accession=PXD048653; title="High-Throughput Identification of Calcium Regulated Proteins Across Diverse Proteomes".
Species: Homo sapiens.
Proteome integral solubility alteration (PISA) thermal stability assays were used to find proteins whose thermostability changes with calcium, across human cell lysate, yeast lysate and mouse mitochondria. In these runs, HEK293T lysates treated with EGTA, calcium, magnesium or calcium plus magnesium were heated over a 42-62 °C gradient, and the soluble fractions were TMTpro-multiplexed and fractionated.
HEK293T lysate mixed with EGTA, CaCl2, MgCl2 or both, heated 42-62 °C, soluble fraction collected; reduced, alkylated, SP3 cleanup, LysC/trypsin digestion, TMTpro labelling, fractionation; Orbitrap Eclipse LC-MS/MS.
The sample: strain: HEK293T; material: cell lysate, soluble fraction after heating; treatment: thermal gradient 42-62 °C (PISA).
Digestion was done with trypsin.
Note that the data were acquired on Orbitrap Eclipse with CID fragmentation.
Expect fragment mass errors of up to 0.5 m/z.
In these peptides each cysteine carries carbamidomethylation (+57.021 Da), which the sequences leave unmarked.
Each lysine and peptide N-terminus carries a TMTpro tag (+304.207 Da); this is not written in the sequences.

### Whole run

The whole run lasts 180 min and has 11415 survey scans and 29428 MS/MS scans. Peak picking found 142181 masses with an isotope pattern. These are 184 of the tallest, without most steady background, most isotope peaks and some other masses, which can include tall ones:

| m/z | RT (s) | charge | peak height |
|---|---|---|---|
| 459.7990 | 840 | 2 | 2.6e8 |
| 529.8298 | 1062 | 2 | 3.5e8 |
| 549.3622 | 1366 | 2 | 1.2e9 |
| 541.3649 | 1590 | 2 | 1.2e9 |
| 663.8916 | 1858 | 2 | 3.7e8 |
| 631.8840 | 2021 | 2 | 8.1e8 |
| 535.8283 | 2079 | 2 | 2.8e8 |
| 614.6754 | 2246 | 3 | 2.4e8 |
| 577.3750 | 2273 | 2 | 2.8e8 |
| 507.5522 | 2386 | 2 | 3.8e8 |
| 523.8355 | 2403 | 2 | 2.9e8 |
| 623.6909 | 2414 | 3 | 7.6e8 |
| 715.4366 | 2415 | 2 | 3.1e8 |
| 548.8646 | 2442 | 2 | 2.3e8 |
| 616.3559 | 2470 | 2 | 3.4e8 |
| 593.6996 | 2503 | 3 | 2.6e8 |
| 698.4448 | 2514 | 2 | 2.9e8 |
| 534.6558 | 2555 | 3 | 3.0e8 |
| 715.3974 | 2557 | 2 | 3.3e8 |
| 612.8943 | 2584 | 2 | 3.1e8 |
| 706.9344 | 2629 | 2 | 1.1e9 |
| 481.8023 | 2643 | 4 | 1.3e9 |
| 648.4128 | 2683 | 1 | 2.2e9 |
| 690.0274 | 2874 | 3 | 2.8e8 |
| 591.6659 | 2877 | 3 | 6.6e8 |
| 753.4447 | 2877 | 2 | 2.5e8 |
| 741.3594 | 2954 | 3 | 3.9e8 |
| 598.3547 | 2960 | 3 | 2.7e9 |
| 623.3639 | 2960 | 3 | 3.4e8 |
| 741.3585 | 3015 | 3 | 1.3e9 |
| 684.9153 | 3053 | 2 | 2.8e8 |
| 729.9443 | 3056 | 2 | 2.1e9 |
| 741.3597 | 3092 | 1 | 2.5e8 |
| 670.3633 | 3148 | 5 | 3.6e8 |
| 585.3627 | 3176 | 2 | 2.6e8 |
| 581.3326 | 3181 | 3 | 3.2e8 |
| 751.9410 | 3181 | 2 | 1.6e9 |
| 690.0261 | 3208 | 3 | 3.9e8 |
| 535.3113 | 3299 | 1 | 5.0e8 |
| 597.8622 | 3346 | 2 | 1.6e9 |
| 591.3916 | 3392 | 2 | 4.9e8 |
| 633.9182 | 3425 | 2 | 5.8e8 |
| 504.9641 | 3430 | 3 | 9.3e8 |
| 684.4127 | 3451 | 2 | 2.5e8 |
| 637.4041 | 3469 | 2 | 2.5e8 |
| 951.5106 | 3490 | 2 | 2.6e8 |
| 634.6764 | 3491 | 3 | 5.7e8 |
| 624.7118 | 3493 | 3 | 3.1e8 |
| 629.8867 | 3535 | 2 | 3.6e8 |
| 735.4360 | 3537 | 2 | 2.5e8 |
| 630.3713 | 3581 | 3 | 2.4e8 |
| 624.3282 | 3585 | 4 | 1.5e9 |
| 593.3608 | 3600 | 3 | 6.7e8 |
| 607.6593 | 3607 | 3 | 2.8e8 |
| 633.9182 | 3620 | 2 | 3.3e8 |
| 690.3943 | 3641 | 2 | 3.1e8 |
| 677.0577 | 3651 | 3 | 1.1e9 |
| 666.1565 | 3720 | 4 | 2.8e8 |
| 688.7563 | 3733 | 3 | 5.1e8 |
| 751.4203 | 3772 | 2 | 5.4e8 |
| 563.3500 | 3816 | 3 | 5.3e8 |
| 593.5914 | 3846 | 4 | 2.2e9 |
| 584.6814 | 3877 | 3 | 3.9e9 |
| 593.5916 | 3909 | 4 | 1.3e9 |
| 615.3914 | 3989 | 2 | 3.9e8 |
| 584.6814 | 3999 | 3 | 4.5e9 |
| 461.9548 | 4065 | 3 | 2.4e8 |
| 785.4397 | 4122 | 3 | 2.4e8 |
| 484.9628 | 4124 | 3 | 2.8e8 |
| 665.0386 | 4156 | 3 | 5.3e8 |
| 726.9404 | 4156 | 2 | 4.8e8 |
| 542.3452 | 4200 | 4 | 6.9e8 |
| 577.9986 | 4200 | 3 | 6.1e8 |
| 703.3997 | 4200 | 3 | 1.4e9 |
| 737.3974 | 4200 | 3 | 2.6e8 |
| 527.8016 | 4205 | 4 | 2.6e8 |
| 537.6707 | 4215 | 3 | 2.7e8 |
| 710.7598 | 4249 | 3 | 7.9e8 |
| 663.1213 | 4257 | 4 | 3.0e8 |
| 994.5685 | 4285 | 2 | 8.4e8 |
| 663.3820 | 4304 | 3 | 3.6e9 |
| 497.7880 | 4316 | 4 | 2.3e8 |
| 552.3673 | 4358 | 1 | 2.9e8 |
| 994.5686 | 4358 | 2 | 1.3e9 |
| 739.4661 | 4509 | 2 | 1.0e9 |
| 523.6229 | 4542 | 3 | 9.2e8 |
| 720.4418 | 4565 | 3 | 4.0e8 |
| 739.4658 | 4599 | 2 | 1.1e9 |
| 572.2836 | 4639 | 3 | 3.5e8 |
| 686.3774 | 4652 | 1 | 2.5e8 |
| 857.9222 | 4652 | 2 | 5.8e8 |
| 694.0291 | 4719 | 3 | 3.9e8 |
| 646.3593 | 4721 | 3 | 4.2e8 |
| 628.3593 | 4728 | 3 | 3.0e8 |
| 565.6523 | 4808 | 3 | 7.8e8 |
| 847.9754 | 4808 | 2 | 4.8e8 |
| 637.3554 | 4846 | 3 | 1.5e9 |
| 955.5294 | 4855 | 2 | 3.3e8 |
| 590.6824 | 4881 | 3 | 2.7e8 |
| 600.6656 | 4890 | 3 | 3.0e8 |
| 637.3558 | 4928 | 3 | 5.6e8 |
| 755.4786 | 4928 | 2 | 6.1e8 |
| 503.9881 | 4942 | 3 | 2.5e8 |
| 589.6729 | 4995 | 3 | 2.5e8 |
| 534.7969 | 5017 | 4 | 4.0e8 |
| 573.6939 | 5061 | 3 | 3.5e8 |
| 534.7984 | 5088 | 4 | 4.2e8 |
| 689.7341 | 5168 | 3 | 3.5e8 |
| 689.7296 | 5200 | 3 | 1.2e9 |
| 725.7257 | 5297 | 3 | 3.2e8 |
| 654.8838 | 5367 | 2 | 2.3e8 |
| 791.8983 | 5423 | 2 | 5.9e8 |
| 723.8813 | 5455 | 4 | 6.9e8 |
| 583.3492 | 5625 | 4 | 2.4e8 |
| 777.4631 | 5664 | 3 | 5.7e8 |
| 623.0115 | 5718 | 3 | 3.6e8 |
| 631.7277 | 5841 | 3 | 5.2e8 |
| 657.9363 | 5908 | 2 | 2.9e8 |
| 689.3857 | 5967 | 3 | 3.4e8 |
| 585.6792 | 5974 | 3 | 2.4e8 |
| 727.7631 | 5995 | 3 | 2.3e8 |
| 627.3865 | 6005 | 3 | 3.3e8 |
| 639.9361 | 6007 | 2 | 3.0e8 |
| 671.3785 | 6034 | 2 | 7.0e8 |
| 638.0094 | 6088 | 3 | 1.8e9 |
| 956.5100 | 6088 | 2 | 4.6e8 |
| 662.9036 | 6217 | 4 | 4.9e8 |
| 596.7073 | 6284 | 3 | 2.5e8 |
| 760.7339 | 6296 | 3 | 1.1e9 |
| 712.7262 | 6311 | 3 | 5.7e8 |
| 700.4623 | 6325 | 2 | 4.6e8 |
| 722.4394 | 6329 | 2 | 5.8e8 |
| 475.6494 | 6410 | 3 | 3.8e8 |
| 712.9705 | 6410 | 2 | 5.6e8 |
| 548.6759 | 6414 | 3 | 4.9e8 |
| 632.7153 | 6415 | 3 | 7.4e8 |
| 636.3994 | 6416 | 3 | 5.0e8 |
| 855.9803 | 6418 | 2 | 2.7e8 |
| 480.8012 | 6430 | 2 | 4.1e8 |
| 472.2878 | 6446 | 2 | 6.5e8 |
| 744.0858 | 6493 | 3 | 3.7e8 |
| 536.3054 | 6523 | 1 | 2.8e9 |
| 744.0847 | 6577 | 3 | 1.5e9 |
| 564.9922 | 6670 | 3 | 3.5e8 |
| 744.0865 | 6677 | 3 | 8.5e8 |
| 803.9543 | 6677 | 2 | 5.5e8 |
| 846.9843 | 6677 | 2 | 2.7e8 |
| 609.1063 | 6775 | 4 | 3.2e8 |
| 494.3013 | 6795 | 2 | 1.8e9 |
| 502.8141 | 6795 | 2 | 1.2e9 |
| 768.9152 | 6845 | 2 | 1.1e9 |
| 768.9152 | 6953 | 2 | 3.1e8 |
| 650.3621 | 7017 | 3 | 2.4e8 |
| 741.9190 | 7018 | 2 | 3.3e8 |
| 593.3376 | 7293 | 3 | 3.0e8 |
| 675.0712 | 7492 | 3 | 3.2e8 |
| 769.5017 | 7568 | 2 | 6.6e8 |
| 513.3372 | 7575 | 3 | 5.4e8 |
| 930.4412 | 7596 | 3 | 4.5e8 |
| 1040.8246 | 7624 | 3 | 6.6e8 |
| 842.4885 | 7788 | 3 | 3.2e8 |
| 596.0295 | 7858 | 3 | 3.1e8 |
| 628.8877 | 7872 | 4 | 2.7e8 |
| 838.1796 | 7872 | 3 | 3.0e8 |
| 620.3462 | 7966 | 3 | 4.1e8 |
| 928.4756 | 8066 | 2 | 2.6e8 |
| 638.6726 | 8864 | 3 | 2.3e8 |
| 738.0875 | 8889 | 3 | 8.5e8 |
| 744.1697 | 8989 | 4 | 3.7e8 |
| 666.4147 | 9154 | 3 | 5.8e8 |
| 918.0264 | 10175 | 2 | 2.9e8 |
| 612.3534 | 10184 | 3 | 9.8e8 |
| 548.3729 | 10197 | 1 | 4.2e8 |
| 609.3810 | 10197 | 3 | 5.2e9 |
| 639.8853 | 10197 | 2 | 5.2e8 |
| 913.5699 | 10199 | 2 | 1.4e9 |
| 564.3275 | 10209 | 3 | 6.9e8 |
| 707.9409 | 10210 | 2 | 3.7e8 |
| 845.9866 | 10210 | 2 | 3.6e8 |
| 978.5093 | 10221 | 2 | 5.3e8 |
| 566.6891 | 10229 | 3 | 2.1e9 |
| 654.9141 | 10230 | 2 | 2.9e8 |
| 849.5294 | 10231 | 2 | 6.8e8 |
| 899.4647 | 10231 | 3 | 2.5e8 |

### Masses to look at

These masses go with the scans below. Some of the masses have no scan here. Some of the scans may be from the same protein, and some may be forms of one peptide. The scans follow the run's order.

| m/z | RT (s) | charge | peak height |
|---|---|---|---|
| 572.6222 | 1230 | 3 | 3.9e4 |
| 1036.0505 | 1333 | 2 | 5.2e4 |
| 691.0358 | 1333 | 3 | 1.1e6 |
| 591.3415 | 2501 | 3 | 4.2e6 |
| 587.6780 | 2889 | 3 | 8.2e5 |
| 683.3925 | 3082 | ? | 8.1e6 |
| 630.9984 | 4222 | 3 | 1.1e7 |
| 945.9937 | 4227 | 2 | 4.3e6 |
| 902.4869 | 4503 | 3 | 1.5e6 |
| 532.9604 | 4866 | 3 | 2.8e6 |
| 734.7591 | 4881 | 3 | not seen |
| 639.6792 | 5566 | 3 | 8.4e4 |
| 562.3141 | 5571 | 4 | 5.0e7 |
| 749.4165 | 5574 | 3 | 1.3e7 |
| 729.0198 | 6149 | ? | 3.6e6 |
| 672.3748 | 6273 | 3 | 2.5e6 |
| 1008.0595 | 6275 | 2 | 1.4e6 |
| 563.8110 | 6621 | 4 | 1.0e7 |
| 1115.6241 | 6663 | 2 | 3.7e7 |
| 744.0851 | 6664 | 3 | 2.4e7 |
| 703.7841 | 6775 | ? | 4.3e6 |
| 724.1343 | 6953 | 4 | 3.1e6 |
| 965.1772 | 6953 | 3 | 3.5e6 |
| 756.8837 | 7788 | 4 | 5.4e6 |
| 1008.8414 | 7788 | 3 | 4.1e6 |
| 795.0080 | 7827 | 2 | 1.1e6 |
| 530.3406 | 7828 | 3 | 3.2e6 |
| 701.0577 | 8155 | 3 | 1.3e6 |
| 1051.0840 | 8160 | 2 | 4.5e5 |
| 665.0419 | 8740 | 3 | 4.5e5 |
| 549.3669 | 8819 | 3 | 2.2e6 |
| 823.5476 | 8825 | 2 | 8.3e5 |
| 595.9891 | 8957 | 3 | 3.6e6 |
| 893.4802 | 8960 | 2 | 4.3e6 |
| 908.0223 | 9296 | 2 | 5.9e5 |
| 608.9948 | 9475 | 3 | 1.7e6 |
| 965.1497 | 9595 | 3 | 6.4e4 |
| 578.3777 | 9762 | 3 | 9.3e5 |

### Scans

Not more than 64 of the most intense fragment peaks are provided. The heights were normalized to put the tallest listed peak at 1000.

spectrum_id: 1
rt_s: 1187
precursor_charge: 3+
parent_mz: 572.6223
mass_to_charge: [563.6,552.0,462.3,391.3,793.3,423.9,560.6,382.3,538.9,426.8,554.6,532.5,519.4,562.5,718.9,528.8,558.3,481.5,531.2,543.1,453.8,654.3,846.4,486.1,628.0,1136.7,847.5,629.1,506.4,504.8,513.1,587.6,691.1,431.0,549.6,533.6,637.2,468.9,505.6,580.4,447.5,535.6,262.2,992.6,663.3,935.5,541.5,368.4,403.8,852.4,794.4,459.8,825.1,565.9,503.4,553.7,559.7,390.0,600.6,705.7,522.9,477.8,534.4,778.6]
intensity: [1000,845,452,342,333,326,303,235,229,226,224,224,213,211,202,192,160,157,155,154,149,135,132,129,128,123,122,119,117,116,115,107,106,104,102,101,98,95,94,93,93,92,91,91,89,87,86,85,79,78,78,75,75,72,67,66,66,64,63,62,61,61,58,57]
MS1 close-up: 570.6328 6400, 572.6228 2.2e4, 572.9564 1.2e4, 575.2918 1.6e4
Peak labels: y2 at 262.2; y3 at 391.3; y4 at 462.3; y5 at 563.6; y7 at 793.3; y9 at 935.5; y10 at 992.6; y12 at 1136.7; b2 at 580.4; b6 at 852.4; b8++ at 513.1; b10++ at 628.0; b11++ at 663.3; y8-H2O++ at 423.9; y12-H2O++ at 559.7; b12-H2O++ at 718.9; y7 isotope at 794.4
Proposed sequence: FQGSGAATETAESR
Certainty: 99%

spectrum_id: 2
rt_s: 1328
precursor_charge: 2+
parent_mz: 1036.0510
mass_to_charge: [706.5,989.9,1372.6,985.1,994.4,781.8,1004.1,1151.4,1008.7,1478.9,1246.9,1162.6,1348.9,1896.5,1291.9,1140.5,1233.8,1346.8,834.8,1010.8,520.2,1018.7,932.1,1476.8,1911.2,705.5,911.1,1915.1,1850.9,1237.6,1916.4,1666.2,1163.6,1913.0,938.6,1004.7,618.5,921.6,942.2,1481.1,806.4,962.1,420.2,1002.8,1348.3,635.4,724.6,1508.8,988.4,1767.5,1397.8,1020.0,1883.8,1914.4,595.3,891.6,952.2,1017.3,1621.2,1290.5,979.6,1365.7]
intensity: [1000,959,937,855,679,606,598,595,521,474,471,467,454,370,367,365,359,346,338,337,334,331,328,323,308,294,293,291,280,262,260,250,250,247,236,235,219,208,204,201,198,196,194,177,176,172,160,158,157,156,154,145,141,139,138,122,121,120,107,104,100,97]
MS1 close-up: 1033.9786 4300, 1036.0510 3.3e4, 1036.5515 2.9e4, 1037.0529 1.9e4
Peak labels: y3 at 595.3; y4 at 724.6; y5 at 781.8; y9 at 1237.6; y10 at 1365.7; y11 at 1481.1; y14 at 1666.2; b3 at 520.2; b5 at 706.5; b7 at 921.6; b9 at 1162.6; b12 at 1476.8; y6-H2O at 891.6; a6 at 806.4; b9 isotope at 1163.6
Proposed sequence: TGGADQSLQQGEGSK
Certainty: 99%

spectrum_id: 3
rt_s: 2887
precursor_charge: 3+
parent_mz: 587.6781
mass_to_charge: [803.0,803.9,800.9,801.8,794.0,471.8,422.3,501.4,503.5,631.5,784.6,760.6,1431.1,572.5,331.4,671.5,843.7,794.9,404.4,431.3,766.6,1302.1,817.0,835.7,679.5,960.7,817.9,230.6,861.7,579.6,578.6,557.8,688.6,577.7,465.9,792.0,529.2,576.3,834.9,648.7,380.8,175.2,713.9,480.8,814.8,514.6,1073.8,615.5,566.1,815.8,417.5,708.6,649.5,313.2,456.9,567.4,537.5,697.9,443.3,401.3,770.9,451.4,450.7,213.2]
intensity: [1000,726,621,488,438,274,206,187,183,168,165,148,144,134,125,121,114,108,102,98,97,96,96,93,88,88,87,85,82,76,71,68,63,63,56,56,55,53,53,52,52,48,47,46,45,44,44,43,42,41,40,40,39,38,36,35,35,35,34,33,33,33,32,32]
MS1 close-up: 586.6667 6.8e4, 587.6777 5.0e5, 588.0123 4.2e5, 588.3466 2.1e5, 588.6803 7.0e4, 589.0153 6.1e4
Peak labels: y1 at 175.2; y2 at 331.4; y5 at 688.6; y6++ at 401.3; y8++ at 501.4; y9++ at 566.1; y11++ at 679.5; b1 at 404.4; b2 at 503.5; b3 at 631.5; b4 at 760.6; b5 at 861.7; b6 at 960.7; b7 at 1073.8; b7++ at 537.5; b9 at 1302.1; b10 at 1431.1; b11++ at 794.0; y4-NH3 at 572.5; y5-NH3 at 671.5; y6-NH3 at 784.6; b5-H2O at 843.7
Proposed sequence: VVQETVLVEERR
Certainty: 99%

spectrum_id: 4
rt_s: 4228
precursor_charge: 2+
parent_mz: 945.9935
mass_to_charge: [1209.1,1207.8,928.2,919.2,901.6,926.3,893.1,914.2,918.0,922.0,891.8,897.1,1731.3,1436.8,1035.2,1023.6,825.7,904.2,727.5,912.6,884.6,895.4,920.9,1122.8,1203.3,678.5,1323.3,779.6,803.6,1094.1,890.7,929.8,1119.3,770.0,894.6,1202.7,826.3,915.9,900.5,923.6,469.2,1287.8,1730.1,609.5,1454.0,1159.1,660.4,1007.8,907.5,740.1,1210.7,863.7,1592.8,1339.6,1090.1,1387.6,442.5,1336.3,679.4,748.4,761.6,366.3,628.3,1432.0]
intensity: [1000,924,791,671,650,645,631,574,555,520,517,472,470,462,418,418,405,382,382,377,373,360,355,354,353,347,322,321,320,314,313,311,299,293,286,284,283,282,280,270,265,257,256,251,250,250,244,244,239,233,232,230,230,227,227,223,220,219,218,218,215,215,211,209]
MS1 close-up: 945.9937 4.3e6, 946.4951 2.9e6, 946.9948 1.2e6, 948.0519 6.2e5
Peak labels: y5 at 884.6; b5 at 894.6
Proposed sequence: EMEAELNSTMK
Certainty: 90%

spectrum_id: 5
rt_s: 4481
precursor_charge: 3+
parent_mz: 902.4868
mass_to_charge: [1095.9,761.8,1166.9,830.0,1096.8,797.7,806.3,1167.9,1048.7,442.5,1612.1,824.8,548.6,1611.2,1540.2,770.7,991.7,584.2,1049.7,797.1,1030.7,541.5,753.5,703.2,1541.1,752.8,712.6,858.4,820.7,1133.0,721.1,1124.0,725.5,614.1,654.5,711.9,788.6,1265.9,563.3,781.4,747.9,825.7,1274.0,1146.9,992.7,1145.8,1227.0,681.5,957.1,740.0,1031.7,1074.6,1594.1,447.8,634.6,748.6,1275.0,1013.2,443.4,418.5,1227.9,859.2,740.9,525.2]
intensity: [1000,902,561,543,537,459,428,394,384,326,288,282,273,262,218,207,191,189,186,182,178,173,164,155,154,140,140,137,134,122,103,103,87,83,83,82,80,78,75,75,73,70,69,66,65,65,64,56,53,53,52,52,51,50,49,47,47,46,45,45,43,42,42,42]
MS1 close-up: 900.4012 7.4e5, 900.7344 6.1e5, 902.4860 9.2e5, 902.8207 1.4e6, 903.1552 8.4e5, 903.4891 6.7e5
Peak labels: y4 at 442.5; y5 at 541.5; y8 at 824.8; y11 at 1095.9; y11++ at 548.6; y12 at 1166.9; y12++ at 584.2; y13 at 1265.9; y16++ at 781.4; y17++ at 830.0; y18++ at 858.4; b1 at 418.5; b3 at 634.6; b5 at 820.7; b7 at 991.7; b8 at 1048.7; b9 at 1145.8; b12++ at 721.1; b13 at 1540.2; b13++ at 770.7; b14 at 1611.2; b14++ at 806.3; b21++ at 1133.0; b8-H2O at 1030.7; b13-H2O++ at 761.8; b14-NH3 at 1594.1; b14-H2O++ at 797.1; b21-H2O++ at 1124.0; y4 isotope at 443.4; y8 isotope at 825.7; b7 isotope at 992.7; b8 isotope at 1049.7; y11 isotope at 1096.8; y12 isotope at 1167.9; b13 isotope at 1541.1; b14 isotope at 1612.1
Proposed sequence: LSEGEGNGPPPTVAPSSPSVVPVAR
Certainty: 99%

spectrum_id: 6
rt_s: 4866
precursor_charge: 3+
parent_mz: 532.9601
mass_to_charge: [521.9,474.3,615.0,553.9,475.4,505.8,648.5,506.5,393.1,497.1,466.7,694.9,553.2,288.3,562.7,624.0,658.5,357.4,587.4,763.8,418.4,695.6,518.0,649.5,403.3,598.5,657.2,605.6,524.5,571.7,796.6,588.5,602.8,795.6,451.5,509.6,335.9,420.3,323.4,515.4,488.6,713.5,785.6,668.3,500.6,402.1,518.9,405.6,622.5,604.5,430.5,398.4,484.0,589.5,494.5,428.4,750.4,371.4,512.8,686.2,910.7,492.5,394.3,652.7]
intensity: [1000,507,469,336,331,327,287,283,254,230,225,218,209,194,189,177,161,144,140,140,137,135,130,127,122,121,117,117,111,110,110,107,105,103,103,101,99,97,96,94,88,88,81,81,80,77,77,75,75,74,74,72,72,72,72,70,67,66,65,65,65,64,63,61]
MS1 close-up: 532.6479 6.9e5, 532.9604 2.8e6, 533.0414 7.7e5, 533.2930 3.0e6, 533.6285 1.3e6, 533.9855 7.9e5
Peak labels: y3 at 403.3; y4 at 474.3; y5 at 587.4; y7++ at 402.1; b3 at 648.5; b4 at 795.6; b6++ at 505.8; b7++ at 562.7; b3 isotope at 649.5
Proposed sequence: ETLFNTLANNR
Certainty: 95%

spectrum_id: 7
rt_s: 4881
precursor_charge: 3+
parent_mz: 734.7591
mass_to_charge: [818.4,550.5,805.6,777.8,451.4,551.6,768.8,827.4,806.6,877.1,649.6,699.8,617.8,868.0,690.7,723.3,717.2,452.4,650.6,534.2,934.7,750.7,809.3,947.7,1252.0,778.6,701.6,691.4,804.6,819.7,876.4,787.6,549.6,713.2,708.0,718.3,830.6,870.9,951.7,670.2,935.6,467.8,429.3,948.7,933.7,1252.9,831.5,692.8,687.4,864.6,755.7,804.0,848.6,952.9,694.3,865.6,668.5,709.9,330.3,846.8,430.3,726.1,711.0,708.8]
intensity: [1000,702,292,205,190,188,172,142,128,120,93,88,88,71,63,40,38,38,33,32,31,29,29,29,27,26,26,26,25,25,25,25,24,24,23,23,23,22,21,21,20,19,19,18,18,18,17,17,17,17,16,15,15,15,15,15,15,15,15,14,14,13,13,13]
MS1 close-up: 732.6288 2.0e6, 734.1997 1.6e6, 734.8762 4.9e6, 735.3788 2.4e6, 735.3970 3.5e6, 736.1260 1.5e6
Peak labels: y1 at 451.4; y2 at 550.5; y3 at 649.6; y4 at 750.7; y6 at 951.7; y10++ at 699.8; b5 at 805.6; b10++ at 670.2; b12++ at 777.8; b13++ at 827.4; y6-NH3 at 934.7; y10-H2O++ at 690.7; b5-H2O at 787.6; b9-H2O++ at 617.8; b12-H2O++ at 768.8; b13-H2O++ at 818.4; y1 isotope at 452.4; y2 isotope at 551.6; y3 isotope at 650.6; b5 isotope at 806.6; y6-NH3 isotope at 935.6; y6 isotope at 952.9
Proposed sequence: VNTSVPYSVSNTVVK
Certainty: 99%

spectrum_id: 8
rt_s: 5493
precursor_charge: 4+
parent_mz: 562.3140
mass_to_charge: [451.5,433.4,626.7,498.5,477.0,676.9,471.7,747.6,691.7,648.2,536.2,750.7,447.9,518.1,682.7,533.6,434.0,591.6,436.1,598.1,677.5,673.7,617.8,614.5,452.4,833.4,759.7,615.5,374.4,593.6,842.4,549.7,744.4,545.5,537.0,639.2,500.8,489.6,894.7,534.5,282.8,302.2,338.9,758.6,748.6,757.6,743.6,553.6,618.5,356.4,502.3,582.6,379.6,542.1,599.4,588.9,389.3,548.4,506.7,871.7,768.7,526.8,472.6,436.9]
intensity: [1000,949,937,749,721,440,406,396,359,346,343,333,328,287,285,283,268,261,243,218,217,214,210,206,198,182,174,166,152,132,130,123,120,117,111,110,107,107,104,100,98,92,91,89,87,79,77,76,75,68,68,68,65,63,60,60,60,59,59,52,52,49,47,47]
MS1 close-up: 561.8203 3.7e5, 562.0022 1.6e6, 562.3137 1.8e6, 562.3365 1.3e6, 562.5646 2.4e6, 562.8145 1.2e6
Peak labels: y1 at 451.5; y2++ at 282.8; y3++ at 356.4; y6++ at 477.0; y7++ at 533.6; y8++ at 598.1; y9++ at 626.7; y10++ at 676.9; y11++ at 750.7; y14++ at 871.7; b5 at 747.6; b6 at 894.7; b10++ at 648.2; b11++ at 691.7; b14++ at 842.4; b8-H2O++ at 518.1; b9-H2O++ at 582.6; b10-H2O++ at 639.2; b13-H2O++ at 759.7; y1-H2O or y5++ at 433.4; b9++ or a3 at 591.6; y1 isotope at 452.4; b5 isotope at 748.6
Proposed sequence: VTNGAFTGEISPGM(ox)IK
Certainty: 99%

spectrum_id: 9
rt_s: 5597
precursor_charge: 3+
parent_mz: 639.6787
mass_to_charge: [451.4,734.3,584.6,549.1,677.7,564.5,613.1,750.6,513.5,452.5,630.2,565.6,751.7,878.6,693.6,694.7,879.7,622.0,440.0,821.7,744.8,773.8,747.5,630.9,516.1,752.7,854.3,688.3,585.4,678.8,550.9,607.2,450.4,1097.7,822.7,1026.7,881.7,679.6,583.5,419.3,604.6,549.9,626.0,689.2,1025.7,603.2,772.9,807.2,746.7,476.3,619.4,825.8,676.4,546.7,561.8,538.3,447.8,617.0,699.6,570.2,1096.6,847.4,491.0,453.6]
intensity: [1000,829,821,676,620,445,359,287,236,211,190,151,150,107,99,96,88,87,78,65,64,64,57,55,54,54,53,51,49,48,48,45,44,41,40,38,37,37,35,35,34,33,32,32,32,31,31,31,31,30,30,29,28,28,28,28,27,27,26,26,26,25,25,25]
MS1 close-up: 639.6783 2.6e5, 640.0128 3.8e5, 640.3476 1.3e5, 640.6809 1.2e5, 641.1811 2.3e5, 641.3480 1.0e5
Peak labels: y1 at 451.4; y2 at 564.5; y3 at 693.6; y4 at 750.6; y5 at 821.7; b1 at 419.3; b3 at 676.4; b4 at 747.5; b5 at 878.6; b6 at 1025.7; b6++ at 513.5; b7 at 1096.6; b7++ at 549.1; b8++ at 584.6; b9++ at 613.1; b10++ at 677.7; b11++ at 734.3; y1 isotope at 452.5; y2 isotope at 565.6; y4 isotope at 751.7; y5 isotope at 822.7
Proposed sequence: NPCAMFAAGEIK
Certainty: 99%

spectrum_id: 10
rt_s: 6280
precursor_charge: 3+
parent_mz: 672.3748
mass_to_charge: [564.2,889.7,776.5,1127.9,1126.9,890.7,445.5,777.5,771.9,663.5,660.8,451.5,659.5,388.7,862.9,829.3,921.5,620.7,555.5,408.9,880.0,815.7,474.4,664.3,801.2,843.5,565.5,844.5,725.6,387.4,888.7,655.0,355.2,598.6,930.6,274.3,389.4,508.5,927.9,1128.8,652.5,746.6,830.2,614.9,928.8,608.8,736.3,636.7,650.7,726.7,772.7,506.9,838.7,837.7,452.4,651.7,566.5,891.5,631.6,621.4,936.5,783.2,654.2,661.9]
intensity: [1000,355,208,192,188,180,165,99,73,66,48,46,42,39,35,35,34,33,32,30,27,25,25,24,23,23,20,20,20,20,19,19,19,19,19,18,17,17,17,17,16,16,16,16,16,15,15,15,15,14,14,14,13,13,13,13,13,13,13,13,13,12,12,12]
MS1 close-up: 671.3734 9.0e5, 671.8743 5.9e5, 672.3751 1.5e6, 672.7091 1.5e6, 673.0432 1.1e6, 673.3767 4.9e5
Peak labels: y4 at 474.4; y6 at 659.5; y10 at 1126.9; y10++ at 564.2; y11++ at 620.7; b3 at 663.5; b4 at 776.5; b5 at 889.7; b5++ at 445.5; b11++ at 771.9; b4 isotope at 777.5; b5 isotope at 890.7
Proposed sequence: EDNLIPEQINASIVR
Certainty: 99%

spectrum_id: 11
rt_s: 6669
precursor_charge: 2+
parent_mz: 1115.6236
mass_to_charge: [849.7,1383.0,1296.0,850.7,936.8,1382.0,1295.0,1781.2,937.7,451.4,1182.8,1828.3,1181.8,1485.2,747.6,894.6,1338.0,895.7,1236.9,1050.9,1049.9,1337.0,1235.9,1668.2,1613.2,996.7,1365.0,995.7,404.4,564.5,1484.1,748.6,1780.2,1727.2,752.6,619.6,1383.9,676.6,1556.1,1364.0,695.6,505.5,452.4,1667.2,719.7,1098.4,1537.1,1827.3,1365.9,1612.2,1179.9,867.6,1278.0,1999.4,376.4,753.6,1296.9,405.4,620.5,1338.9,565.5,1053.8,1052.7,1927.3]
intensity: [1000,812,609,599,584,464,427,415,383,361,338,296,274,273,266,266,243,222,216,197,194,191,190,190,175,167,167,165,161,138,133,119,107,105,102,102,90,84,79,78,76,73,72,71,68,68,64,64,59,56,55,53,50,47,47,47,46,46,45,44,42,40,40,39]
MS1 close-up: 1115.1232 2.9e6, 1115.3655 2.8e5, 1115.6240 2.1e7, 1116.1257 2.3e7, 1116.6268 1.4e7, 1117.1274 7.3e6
Relative to scan 8, this peptide measures about 15.99 Da lighter. Shared peaks include scan 8's b5, b6 and y1.
Peak labels: y1 at 451.4; y2 at 564.5; y3 at 695.6; y4 at 752.6; y5 at 849.7; y6 at 936.8; y7 at 1049.9; y9 at 1235.9; y10 at 1337.0; y11 at 1484.1; y13 at 1612.2; y15 at 1827.3; b1 at 404.4; b2 at 505.5; b3 at 619.6; b4 at 676.6; b5 at 747.6; b6 at 894.6; b7 at 995.7; b8 at 1052.7; b9 at 1181.8; b10 at 1295.0; b11 at 1382.0; b14 at 1667.2; b15 at 1780.2; y12-H2O at 1537.1; b10-NH3 at 1278.0; b11-H2O at 1364.0; b11-NH3 at 1365.0; a1 at 376.4; a5 at 719.7; b1 isotope at 405.4; y1 isotope at 452.4; y2 isotope at 565.5; b3 isotope at 620.5; b5 isotope at 748.6; y4 isotope at 753.6; y5 isotope at 850.7; y6 isotope at 937.7; b11-NH3 isotope at 1365.9
Proposed sequence: VTNGAFTGEISPGMIK
Certainty: 99%

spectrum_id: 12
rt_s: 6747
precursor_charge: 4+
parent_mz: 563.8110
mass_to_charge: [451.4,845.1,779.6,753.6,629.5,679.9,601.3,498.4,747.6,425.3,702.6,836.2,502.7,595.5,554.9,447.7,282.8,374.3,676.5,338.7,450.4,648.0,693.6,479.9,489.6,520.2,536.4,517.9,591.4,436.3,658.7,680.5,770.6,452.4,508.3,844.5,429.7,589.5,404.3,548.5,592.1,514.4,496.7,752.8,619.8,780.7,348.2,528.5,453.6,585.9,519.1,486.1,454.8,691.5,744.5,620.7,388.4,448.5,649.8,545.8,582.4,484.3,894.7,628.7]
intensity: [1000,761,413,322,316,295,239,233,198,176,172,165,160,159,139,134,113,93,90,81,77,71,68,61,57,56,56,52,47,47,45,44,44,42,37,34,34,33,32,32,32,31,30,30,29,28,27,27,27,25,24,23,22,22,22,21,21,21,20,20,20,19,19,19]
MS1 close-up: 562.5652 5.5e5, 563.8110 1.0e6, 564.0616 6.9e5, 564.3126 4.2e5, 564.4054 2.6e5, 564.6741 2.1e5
Peak labels: no assignments
Proposed sequence: unidentified

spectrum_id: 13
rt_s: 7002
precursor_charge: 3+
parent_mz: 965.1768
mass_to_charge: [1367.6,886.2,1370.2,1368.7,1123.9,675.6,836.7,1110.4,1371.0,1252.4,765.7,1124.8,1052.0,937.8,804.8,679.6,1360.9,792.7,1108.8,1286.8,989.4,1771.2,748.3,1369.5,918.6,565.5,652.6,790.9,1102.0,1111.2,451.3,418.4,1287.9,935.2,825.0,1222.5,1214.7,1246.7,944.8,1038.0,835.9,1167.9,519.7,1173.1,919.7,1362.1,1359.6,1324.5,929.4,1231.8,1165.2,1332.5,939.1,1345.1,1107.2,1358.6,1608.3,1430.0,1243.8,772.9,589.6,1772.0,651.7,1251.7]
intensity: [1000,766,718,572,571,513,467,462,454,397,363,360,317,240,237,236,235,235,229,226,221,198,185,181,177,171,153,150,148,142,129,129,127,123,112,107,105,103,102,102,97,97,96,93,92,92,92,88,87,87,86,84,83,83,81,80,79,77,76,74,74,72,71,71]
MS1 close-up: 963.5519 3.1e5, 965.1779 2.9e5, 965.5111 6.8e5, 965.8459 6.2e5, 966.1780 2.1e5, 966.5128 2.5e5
Peak labels: y1 at 451.3; y2 at 565.5; y3 at 679.6; y4 at 792.7; y7 at 1123.9; y8 at 1286.8; y15++ at 1110.4; y16++ at 1167.9; y18++ at 1251.7; b4 at 675.6; b6 at 918.6; b10++ at 748.3; b11 at 1608.3; b11++ at 804.8; b12 at 1771.2; b12++ at 886.2; b17++ at 1165.2; b18++ at 1222.5; y5-H2O at 937.8; y16-H2O+++ at 772.9; b6 isotope at 919.7; y7 isotope at 1124.8; y8 isotope at 1287.9; b12 isotope at 1772.0
Proposed sequence: SPADQDRFICIYPAYLNNK
Certainty: 99%

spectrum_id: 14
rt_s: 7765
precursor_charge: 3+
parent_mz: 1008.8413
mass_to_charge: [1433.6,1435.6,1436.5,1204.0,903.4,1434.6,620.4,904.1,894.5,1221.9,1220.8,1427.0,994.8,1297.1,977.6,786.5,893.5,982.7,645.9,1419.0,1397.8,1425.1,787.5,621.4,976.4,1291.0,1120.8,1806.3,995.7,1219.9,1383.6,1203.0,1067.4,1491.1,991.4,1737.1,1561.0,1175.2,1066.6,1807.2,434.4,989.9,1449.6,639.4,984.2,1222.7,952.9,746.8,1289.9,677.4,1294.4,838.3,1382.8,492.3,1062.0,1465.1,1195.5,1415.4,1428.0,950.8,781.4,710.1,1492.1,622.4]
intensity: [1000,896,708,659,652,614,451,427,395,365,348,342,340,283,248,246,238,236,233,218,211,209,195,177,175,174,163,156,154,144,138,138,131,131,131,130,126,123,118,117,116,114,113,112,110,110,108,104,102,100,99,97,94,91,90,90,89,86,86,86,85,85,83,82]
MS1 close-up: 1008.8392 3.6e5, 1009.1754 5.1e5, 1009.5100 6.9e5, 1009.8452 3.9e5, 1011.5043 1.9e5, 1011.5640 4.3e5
Peak labels: y4 at 492.3; y5 at 639.4; y6 at 786.5; y8 at 1289.9; y9 at 1419.0; y9++ at 710.1; y11 at 1561.0; y11++ at 781.4; y13++ at 903.4; y16++ at 1066.6; b1 at 434.4; b3 at 620.4; b4 at 677.4; b6 at 893.5; b7 at 994.8; b9 at 1220.8; b15++ at 904.1; b3 isotope at 621.4; b7 isotope at 995.7
Proposed sequence: EADGSETPEPFAAEAKFFTESR
Certainty: 99%

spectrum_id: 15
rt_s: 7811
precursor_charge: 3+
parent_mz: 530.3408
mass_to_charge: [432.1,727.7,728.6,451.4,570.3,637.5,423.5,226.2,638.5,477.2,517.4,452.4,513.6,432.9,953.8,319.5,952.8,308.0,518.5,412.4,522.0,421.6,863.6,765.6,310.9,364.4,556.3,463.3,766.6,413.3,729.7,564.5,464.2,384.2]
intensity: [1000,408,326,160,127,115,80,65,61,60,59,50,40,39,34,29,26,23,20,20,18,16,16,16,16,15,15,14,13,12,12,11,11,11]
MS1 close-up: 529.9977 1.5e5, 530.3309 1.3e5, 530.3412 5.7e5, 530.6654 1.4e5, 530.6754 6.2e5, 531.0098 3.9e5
Peak labels: y1 at 451.4; y2 at 637.5; y2++ at 319.5; y4++ at 432.1; b2 at 517.4; b3++ at 308.0; b4 at 727.7; b6 at 952.8; b6++ at 477.2; b7++ at 570.3; y1 isotope at 452.4; b2 isotope at 518.5; y2 isotope at 638.5
Proposed sequence: VIPLPQWK
Certainty: 99%

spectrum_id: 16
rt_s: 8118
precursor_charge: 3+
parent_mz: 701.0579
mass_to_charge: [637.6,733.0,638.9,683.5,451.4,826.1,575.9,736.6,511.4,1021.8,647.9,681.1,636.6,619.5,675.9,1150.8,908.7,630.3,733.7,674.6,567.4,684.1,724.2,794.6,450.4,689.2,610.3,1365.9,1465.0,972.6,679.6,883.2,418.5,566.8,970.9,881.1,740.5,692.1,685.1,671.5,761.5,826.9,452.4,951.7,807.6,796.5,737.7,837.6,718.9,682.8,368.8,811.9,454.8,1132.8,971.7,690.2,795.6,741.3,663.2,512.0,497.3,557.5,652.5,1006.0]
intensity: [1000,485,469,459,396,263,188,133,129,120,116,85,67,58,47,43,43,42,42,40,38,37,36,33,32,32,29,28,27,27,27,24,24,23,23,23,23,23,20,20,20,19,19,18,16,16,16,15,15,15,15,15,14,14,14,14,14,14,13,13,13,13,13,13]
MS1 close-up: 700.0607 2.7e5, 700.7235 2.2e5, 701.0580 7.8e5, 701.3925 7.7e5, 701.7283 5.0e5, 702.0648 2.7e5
Peak labels: y1 at 451.4; y2 at 637.6; y3 at 736.6; b1 at 418.5; b4 at 679.6; b5 at 794.6; b6 at 908.7; b7 at 1021.8; b7++ at 511.4; b8 at 1150.8; b8++ at 575.9; b10++ at 647.9; b11 at 1365.9; b11++ at 683.5; b12 at 1465.0; b12++ at 733.0; b13++ at 826.1; b10-H2O++ at 638.9; b11-H2O++ at 674.6; b12-H2O++ at 724.2; y1 isotope at 452.4; y3 isotope at 737.7; b5 isotope at 795.6
Proposed sequence: LGGFDNIESGAVWK
Certainty: 99%

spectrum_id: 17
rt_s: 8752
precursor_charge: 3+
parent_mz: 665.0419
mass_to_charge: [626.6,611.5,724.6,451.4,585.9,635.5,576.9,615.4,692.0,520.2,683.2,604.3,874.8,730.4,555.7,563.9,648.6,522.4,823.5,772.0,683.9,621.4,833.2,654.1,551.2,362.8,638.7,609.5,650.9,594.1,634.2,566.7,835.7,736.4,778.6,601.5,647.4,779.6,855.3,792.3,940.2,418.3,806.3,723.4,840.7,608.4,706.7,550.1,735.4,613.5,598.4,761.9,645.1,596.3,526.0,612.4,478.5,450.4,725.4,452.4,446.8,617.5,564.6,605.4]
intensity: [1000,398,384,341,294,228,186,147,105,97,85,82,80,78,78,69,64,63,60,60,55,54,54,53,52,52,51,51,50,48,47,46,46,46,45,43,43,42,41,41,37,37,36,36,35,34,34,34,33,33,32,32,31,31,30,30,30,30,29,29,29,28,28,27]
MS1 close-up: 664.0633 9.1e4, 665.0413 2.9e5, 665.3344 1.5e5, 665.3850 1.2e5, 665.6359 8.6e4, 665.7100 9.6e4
Peak labels: y1 at 451.4; y2 at 611.5; y3 at 724.6; y4 at 823.5; y6++ at 520.2; b9++ at 635.5; b10++ at 692.0; b9-H2O++ at 626.6; b10-H2O++ at 683.2; y1 isotope at 452.4; y2 isotope at 612.4
Proposed sequence: AIYTAMNTVLCK
Certainty: 90%

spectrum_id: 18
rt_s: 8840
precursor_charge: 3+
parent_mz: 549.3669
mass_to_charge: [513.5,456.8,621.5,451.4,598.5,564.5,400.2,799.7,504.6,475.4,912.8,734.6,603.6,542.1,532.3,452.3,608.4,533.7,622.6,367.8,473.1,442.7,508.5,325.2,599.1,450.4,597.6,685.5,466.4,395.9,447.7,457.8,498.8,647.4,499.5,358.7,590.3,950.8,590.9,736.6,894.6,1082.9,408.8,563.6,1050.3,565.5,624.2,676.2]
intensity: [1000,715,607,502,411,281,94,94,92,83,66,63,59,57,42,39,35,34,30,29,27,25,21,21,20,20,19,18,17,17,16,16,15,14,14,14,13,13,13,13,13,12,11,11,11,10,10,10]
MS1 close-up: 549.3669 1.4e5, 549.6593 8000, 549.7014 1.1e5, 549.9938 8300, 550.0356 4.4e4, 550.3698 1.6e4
Peak labels: y1 at 451.4; y2 at 564.5; y3 at 621.5; y4 at 734.6; y4++ at 367.8; b2 at 475.4; b5 at 799.7; b5++ at 400.2; b6 at 912.8; b6++ at 456.8; b7++ at 513.5; b8++ at 542.1; b9++ at 598.5; y3-H2O at 603.6; b7-H2O++ at 504.6; y1 isotope at 452.3; y2 isotope at 565.5; y3 isotope at 622.6
Proposed sequence: AVPLNLIGLK
Certainty: 99%

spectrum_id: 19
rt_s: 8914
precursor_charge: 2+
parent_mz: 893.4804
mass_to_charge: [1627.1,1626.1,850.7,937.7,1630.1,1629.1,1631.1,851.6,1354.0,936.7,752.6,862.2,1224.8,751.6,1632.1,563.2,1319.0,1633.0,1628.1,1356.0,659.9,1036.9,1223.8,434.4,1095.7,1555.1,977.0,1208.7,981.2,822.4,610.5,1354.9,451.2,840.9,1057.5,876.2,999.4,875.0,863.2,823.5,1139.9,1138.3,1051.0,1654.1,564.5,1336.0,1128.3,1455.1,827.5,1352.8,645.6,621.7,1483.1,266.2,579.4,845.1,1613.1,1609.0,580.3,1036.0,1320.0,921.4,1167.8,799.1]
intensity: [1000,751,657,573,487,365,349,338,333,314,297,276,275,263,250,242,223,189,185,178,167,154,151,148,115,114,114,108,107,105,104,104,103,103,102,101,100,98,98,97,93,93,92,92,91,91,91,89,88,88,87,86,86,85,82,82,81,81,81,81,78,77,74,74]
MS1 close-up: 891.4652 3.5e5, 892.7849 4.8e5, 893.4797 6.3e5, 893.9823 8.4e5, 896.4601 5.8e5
Peak labels: y5 at 579.4; y8 at 936.7; y11 at 1223.8; y12 at 1352.8; b1 at 434.4; b4 at 751.6; b5 at 850.7; b9 at 1354.9; b5 isotope at 851.6
Proposed sequence: EEGMVPFIFVGTR
Certainty: 90%

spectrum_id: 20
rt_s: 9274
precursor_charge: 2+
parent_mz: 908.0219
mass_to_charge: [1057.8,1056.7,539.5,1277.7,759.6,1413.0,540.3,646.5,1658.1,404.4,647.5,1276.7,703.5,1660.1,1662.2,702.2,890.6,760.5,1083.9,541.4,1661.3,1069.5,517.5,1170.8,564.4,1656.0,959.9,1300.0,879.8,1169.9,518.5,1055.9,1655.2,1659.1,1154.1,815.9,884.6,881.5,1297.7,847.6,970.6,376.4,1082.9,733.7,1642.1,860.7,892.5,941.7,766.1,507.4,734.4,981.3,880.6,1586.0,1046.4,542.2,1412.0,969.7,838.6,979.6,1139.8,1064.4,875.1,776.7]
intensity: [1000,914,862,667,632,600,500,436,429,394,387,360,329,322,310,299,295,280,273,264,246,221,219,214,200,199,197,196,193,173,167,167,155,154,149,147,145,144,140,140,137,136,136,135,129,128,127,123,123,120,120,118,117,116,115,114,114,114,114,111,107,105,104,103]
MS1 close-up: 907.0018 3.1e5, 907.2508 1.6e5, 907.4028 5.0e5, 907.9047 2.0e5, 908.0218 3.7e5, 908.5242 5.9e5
Peak labels: y4 at 507.4; y9 at 1056.7; b1 at 404.4; b2 at 517.5; b3 at 646.5; b4 at 759.6; b6 at 969.7; b7 at 1082.9; b5-H2O at 838.6; a1 at 376.4; b4 isotope at 760.5
Proposed sequence: VLEIPLLPENSMR
Certainty: 99%

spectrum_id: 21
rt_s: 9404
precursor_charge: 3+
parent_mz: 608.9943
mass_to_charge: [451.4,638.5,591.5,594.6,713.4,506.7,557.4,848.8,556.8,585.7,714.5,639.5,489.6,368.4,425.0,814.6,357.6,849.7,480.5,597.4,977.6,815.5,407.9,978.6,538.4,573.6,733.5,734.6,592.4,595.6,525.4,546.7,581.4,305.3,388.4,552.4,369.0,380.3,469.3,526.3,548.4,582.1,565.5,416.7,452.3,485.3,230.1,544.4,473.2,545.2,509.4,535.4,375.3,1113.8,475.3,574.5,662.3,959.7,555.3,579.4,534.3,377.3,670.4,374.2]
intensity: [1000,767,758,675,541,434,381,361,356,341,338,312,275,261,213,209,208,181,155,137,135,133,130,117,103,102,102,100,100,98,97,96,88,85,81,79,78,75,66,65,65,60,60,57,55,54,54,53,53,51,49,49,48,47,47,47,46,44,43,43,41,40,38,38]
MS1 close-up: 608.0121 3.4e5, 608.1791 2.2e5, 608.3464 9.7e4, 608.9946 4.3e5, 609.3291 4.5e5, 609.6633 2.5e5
Peak labels: y3 at 469.3; y5 at 713.4; y5++ at 357.6; y6 at 814.6; y6++ at 407.9; y7 at 977.6; y7++ at 489.6; y9++ at 594.6; b2 at 525.4; b3 at 638.5; b4++ at 368.4; b5 at 848.8; b5++ at 425.0; b6++ at 506.7; b7++ at 556.8; y2-NH3 at 305.3; y3-H2O at 451.4; y7-H2O++ at 480.5; b3 isotope at 639.5; y6 isotope at 815.5; b5 isotope at 849.7
Proposed sequence: GYIPIYTPFFM(ox)R
Certainty: 99%

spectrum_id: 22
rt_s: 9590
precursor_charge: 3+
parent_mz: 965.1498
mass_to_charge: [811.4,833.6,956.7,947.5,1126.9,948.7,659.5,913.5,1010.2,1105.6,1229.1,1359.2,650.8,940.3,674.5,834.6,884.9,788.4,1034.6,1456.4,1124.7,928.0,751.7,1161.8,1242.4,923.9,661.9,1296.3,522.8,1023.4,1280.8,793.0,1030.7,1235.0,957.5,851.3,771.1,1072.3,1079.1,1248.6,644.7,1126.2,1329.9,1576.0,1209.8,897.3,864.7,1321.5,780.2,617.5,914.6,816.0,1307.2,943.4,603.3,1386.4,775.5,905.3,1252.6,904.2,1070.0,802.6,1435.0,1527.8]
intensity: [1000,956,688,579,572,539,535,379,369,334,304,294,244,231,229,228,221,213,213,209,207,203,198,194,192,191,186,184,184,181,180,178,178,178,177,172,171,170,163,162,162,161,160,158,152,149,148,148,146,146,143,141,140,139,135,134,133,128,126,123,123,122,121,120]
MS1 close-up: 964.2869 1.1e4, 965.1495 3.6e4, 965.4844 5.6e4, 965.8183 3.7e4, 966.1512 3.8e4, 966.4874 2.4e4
Peak labels: y6 at 659.5; y7 at 788.4; y9 at 956.7; y11 at 1126.9; b5 at 833.6; b6 at 947.5; b9 at 1248.6; b13++ at 884.9; b14-H2O++ at 904.2; b5 isotope at 834.6
Proposed sequence: GMQVINPM(ox)GWDAFGLPAENAAVER
Certainty: 90%

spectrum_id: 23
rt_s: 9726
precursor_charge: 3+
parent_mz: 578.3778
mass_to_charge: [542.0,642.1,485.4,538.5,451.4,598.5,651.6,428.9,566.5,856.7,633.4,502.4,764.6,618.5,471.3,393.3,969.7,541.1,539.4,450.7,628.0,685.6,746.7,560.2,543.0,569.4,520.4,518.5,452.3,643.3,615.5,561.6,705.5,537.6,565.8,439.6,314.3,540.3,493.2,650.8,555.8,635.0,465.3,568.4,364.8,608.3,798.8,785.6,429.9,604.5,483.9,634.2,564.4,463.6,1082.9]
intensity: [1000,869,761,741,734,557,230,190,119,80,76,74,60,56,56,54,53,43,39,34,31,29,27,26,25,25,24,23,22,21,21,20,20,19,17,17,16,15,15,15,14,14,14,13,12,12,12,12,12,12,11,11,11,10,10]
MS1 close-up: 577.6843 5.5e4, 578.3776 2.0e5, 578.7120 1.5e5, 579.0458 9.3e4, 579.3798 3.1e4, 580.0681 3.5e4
Peak labels: y1 at 451.4; y2 at 538.5; y3 at 651.6; y4 at 764.6; y8++ at 560.2; b2 at 518.5; b3 at 615.5; b5 at 785.6; b5++ at 393.3; b6 at 856.7; b6++ at 428.9; b7 at 969.7; b7++ at 485.4; b8++ at 542.0; b9++ at 598.5; b10++ at 642.1; y2-H2O at 520.4; y4-H2O at 746.7; y1 isotope at 452.3; y2 isotope at 539.4
Proposed sequence: NVPGLAILLSK
Certainty: 99%

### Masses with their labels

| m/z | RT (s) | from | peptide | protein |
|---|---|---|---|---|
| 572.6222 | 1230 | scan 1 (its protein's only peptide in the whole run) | FQGSGAATETAESR | SETD1A (rests on one peptide) |
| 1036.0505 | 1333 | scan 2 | TGGADQSLQQGEGSK | SRP19 |
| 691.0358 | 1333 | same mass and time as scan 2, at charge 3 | TGGADQSLQQGEGSK | SRP19 |
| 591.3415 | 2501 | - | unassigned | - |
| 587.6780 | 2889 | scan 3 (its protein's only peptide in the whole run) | VVQETVLVEERR | EPB41L3 (rests on one peptide) |
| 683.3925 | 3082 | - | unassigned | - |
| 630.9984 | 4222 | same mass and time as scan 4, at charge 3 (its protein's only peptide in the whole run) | EMEAELNSTMK | EAPP (rests on one peptide) |
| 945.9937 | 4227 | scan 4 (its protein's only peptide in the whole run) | EMEAELNSTMK | EAPP (rests on one peptide) |
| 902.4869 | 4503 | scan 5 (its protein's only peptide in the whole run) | LSEGEGNGPPPTVAPSSPSVVPVAR | TBC1D2B (rests on one peptide) |
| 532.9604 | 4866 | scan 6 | ETLFNTLANNR | NUP214 |
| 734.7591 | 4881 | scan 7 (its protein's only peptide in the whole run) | VNTSVPYSVSNTVVK | GEN1 (rests on one peptide) |
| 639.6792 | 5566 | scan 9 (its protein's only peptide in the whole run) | NPCAMFAAGEIK | SVIL (rests on one peptide) |
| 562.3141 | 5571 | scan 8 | VTNGAFTGEISPGM(ox)IK | TPI1 |
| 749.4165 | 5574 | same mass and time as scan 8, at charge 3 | VTNGAFTGEISPGM(ox)IK | TPI1 |
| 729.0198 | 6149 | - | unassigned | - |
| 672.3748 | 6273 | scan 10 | EDNLIPEQINASIVR | PTPN13 |
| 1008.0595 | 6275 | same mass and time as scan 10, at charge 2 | EDNLIPEQINASIVR | PTPN13 |
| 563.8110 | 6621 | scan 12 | unassigned | - |
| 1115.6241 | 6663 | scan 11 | VTNGAFTGEISPGMIK | TPI1 |
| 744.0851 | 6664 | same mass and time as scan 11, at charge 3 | VTNGAFTGEISPGMIK | TPI1 |
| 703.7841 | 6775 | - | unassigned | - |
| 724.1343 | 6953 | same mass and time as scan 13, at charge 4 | SPADQDRFICIYPAYLNNK | SRP19 |
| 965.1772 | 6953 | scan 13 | SPADQDRFICIYPAYLNNK | SRP19 |
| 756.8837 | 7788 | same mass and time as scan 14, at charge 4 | EADGSETPEPFAAEAKFFTESR | SND1 |
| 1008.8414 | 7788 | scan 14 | EADGSETPEPFAAEAKFFTESR | SND1 |
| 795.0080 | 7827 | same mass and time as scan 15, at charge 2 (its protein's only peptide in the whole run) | VIPLPQWK | SGF29 (rests on one peptide) |
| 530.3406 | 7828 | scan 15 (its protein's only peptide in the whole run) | VIPLPQWK | SGF29 (rests on one peptide) |
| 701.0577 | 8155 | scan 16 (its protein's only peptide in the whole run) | LGGFDNIESGAVWK | ARID4B (rests on one peptide) |
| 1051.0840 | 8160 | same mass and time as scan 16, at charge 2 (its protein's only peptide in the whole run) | LGGFDNIESGAVWK | ARID4B (rests on one peptide) |
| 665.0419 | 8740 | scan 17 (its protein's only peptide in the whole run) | AIYTAMNTVLCK | ACAD10 (rests on one peptide) |
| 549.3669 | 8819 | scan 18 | AVPLNLIGLK | PSAT1 |
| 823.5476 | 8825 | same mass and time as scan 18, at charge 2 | AVPLNLIGLK | PSAT1 |
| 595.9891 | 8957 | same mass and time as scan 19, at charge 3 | EEGMVPFIFVGTR | FXR2 |
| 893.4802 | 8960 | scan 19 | EEGMVPFIFVGTR | FXR2 |
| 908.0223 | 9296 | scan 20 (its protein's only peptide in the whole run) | VLEIPLLPENSMR | NFATC1 (rests on one peptide) |
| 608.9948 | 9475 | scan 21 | GYIPIYTPFFM(ox)R | SARS1 |
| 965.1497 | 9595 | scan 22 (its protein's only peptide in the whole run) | GMQVINPM(ox)GWDAFGLPAENAAVER | LARS2 (rests on one peptide) |
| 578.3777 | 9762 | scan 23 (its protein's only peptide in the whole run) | NVPGLAILLSK | RPP25 (rests on one peptide) |

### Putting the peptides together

- Scans 2 and 13: 2 peptides of Signal recognition particle 19 kDa protein (SRP19, P09132). These scans cover residues 8-26 and 122-136 of its 144 residues.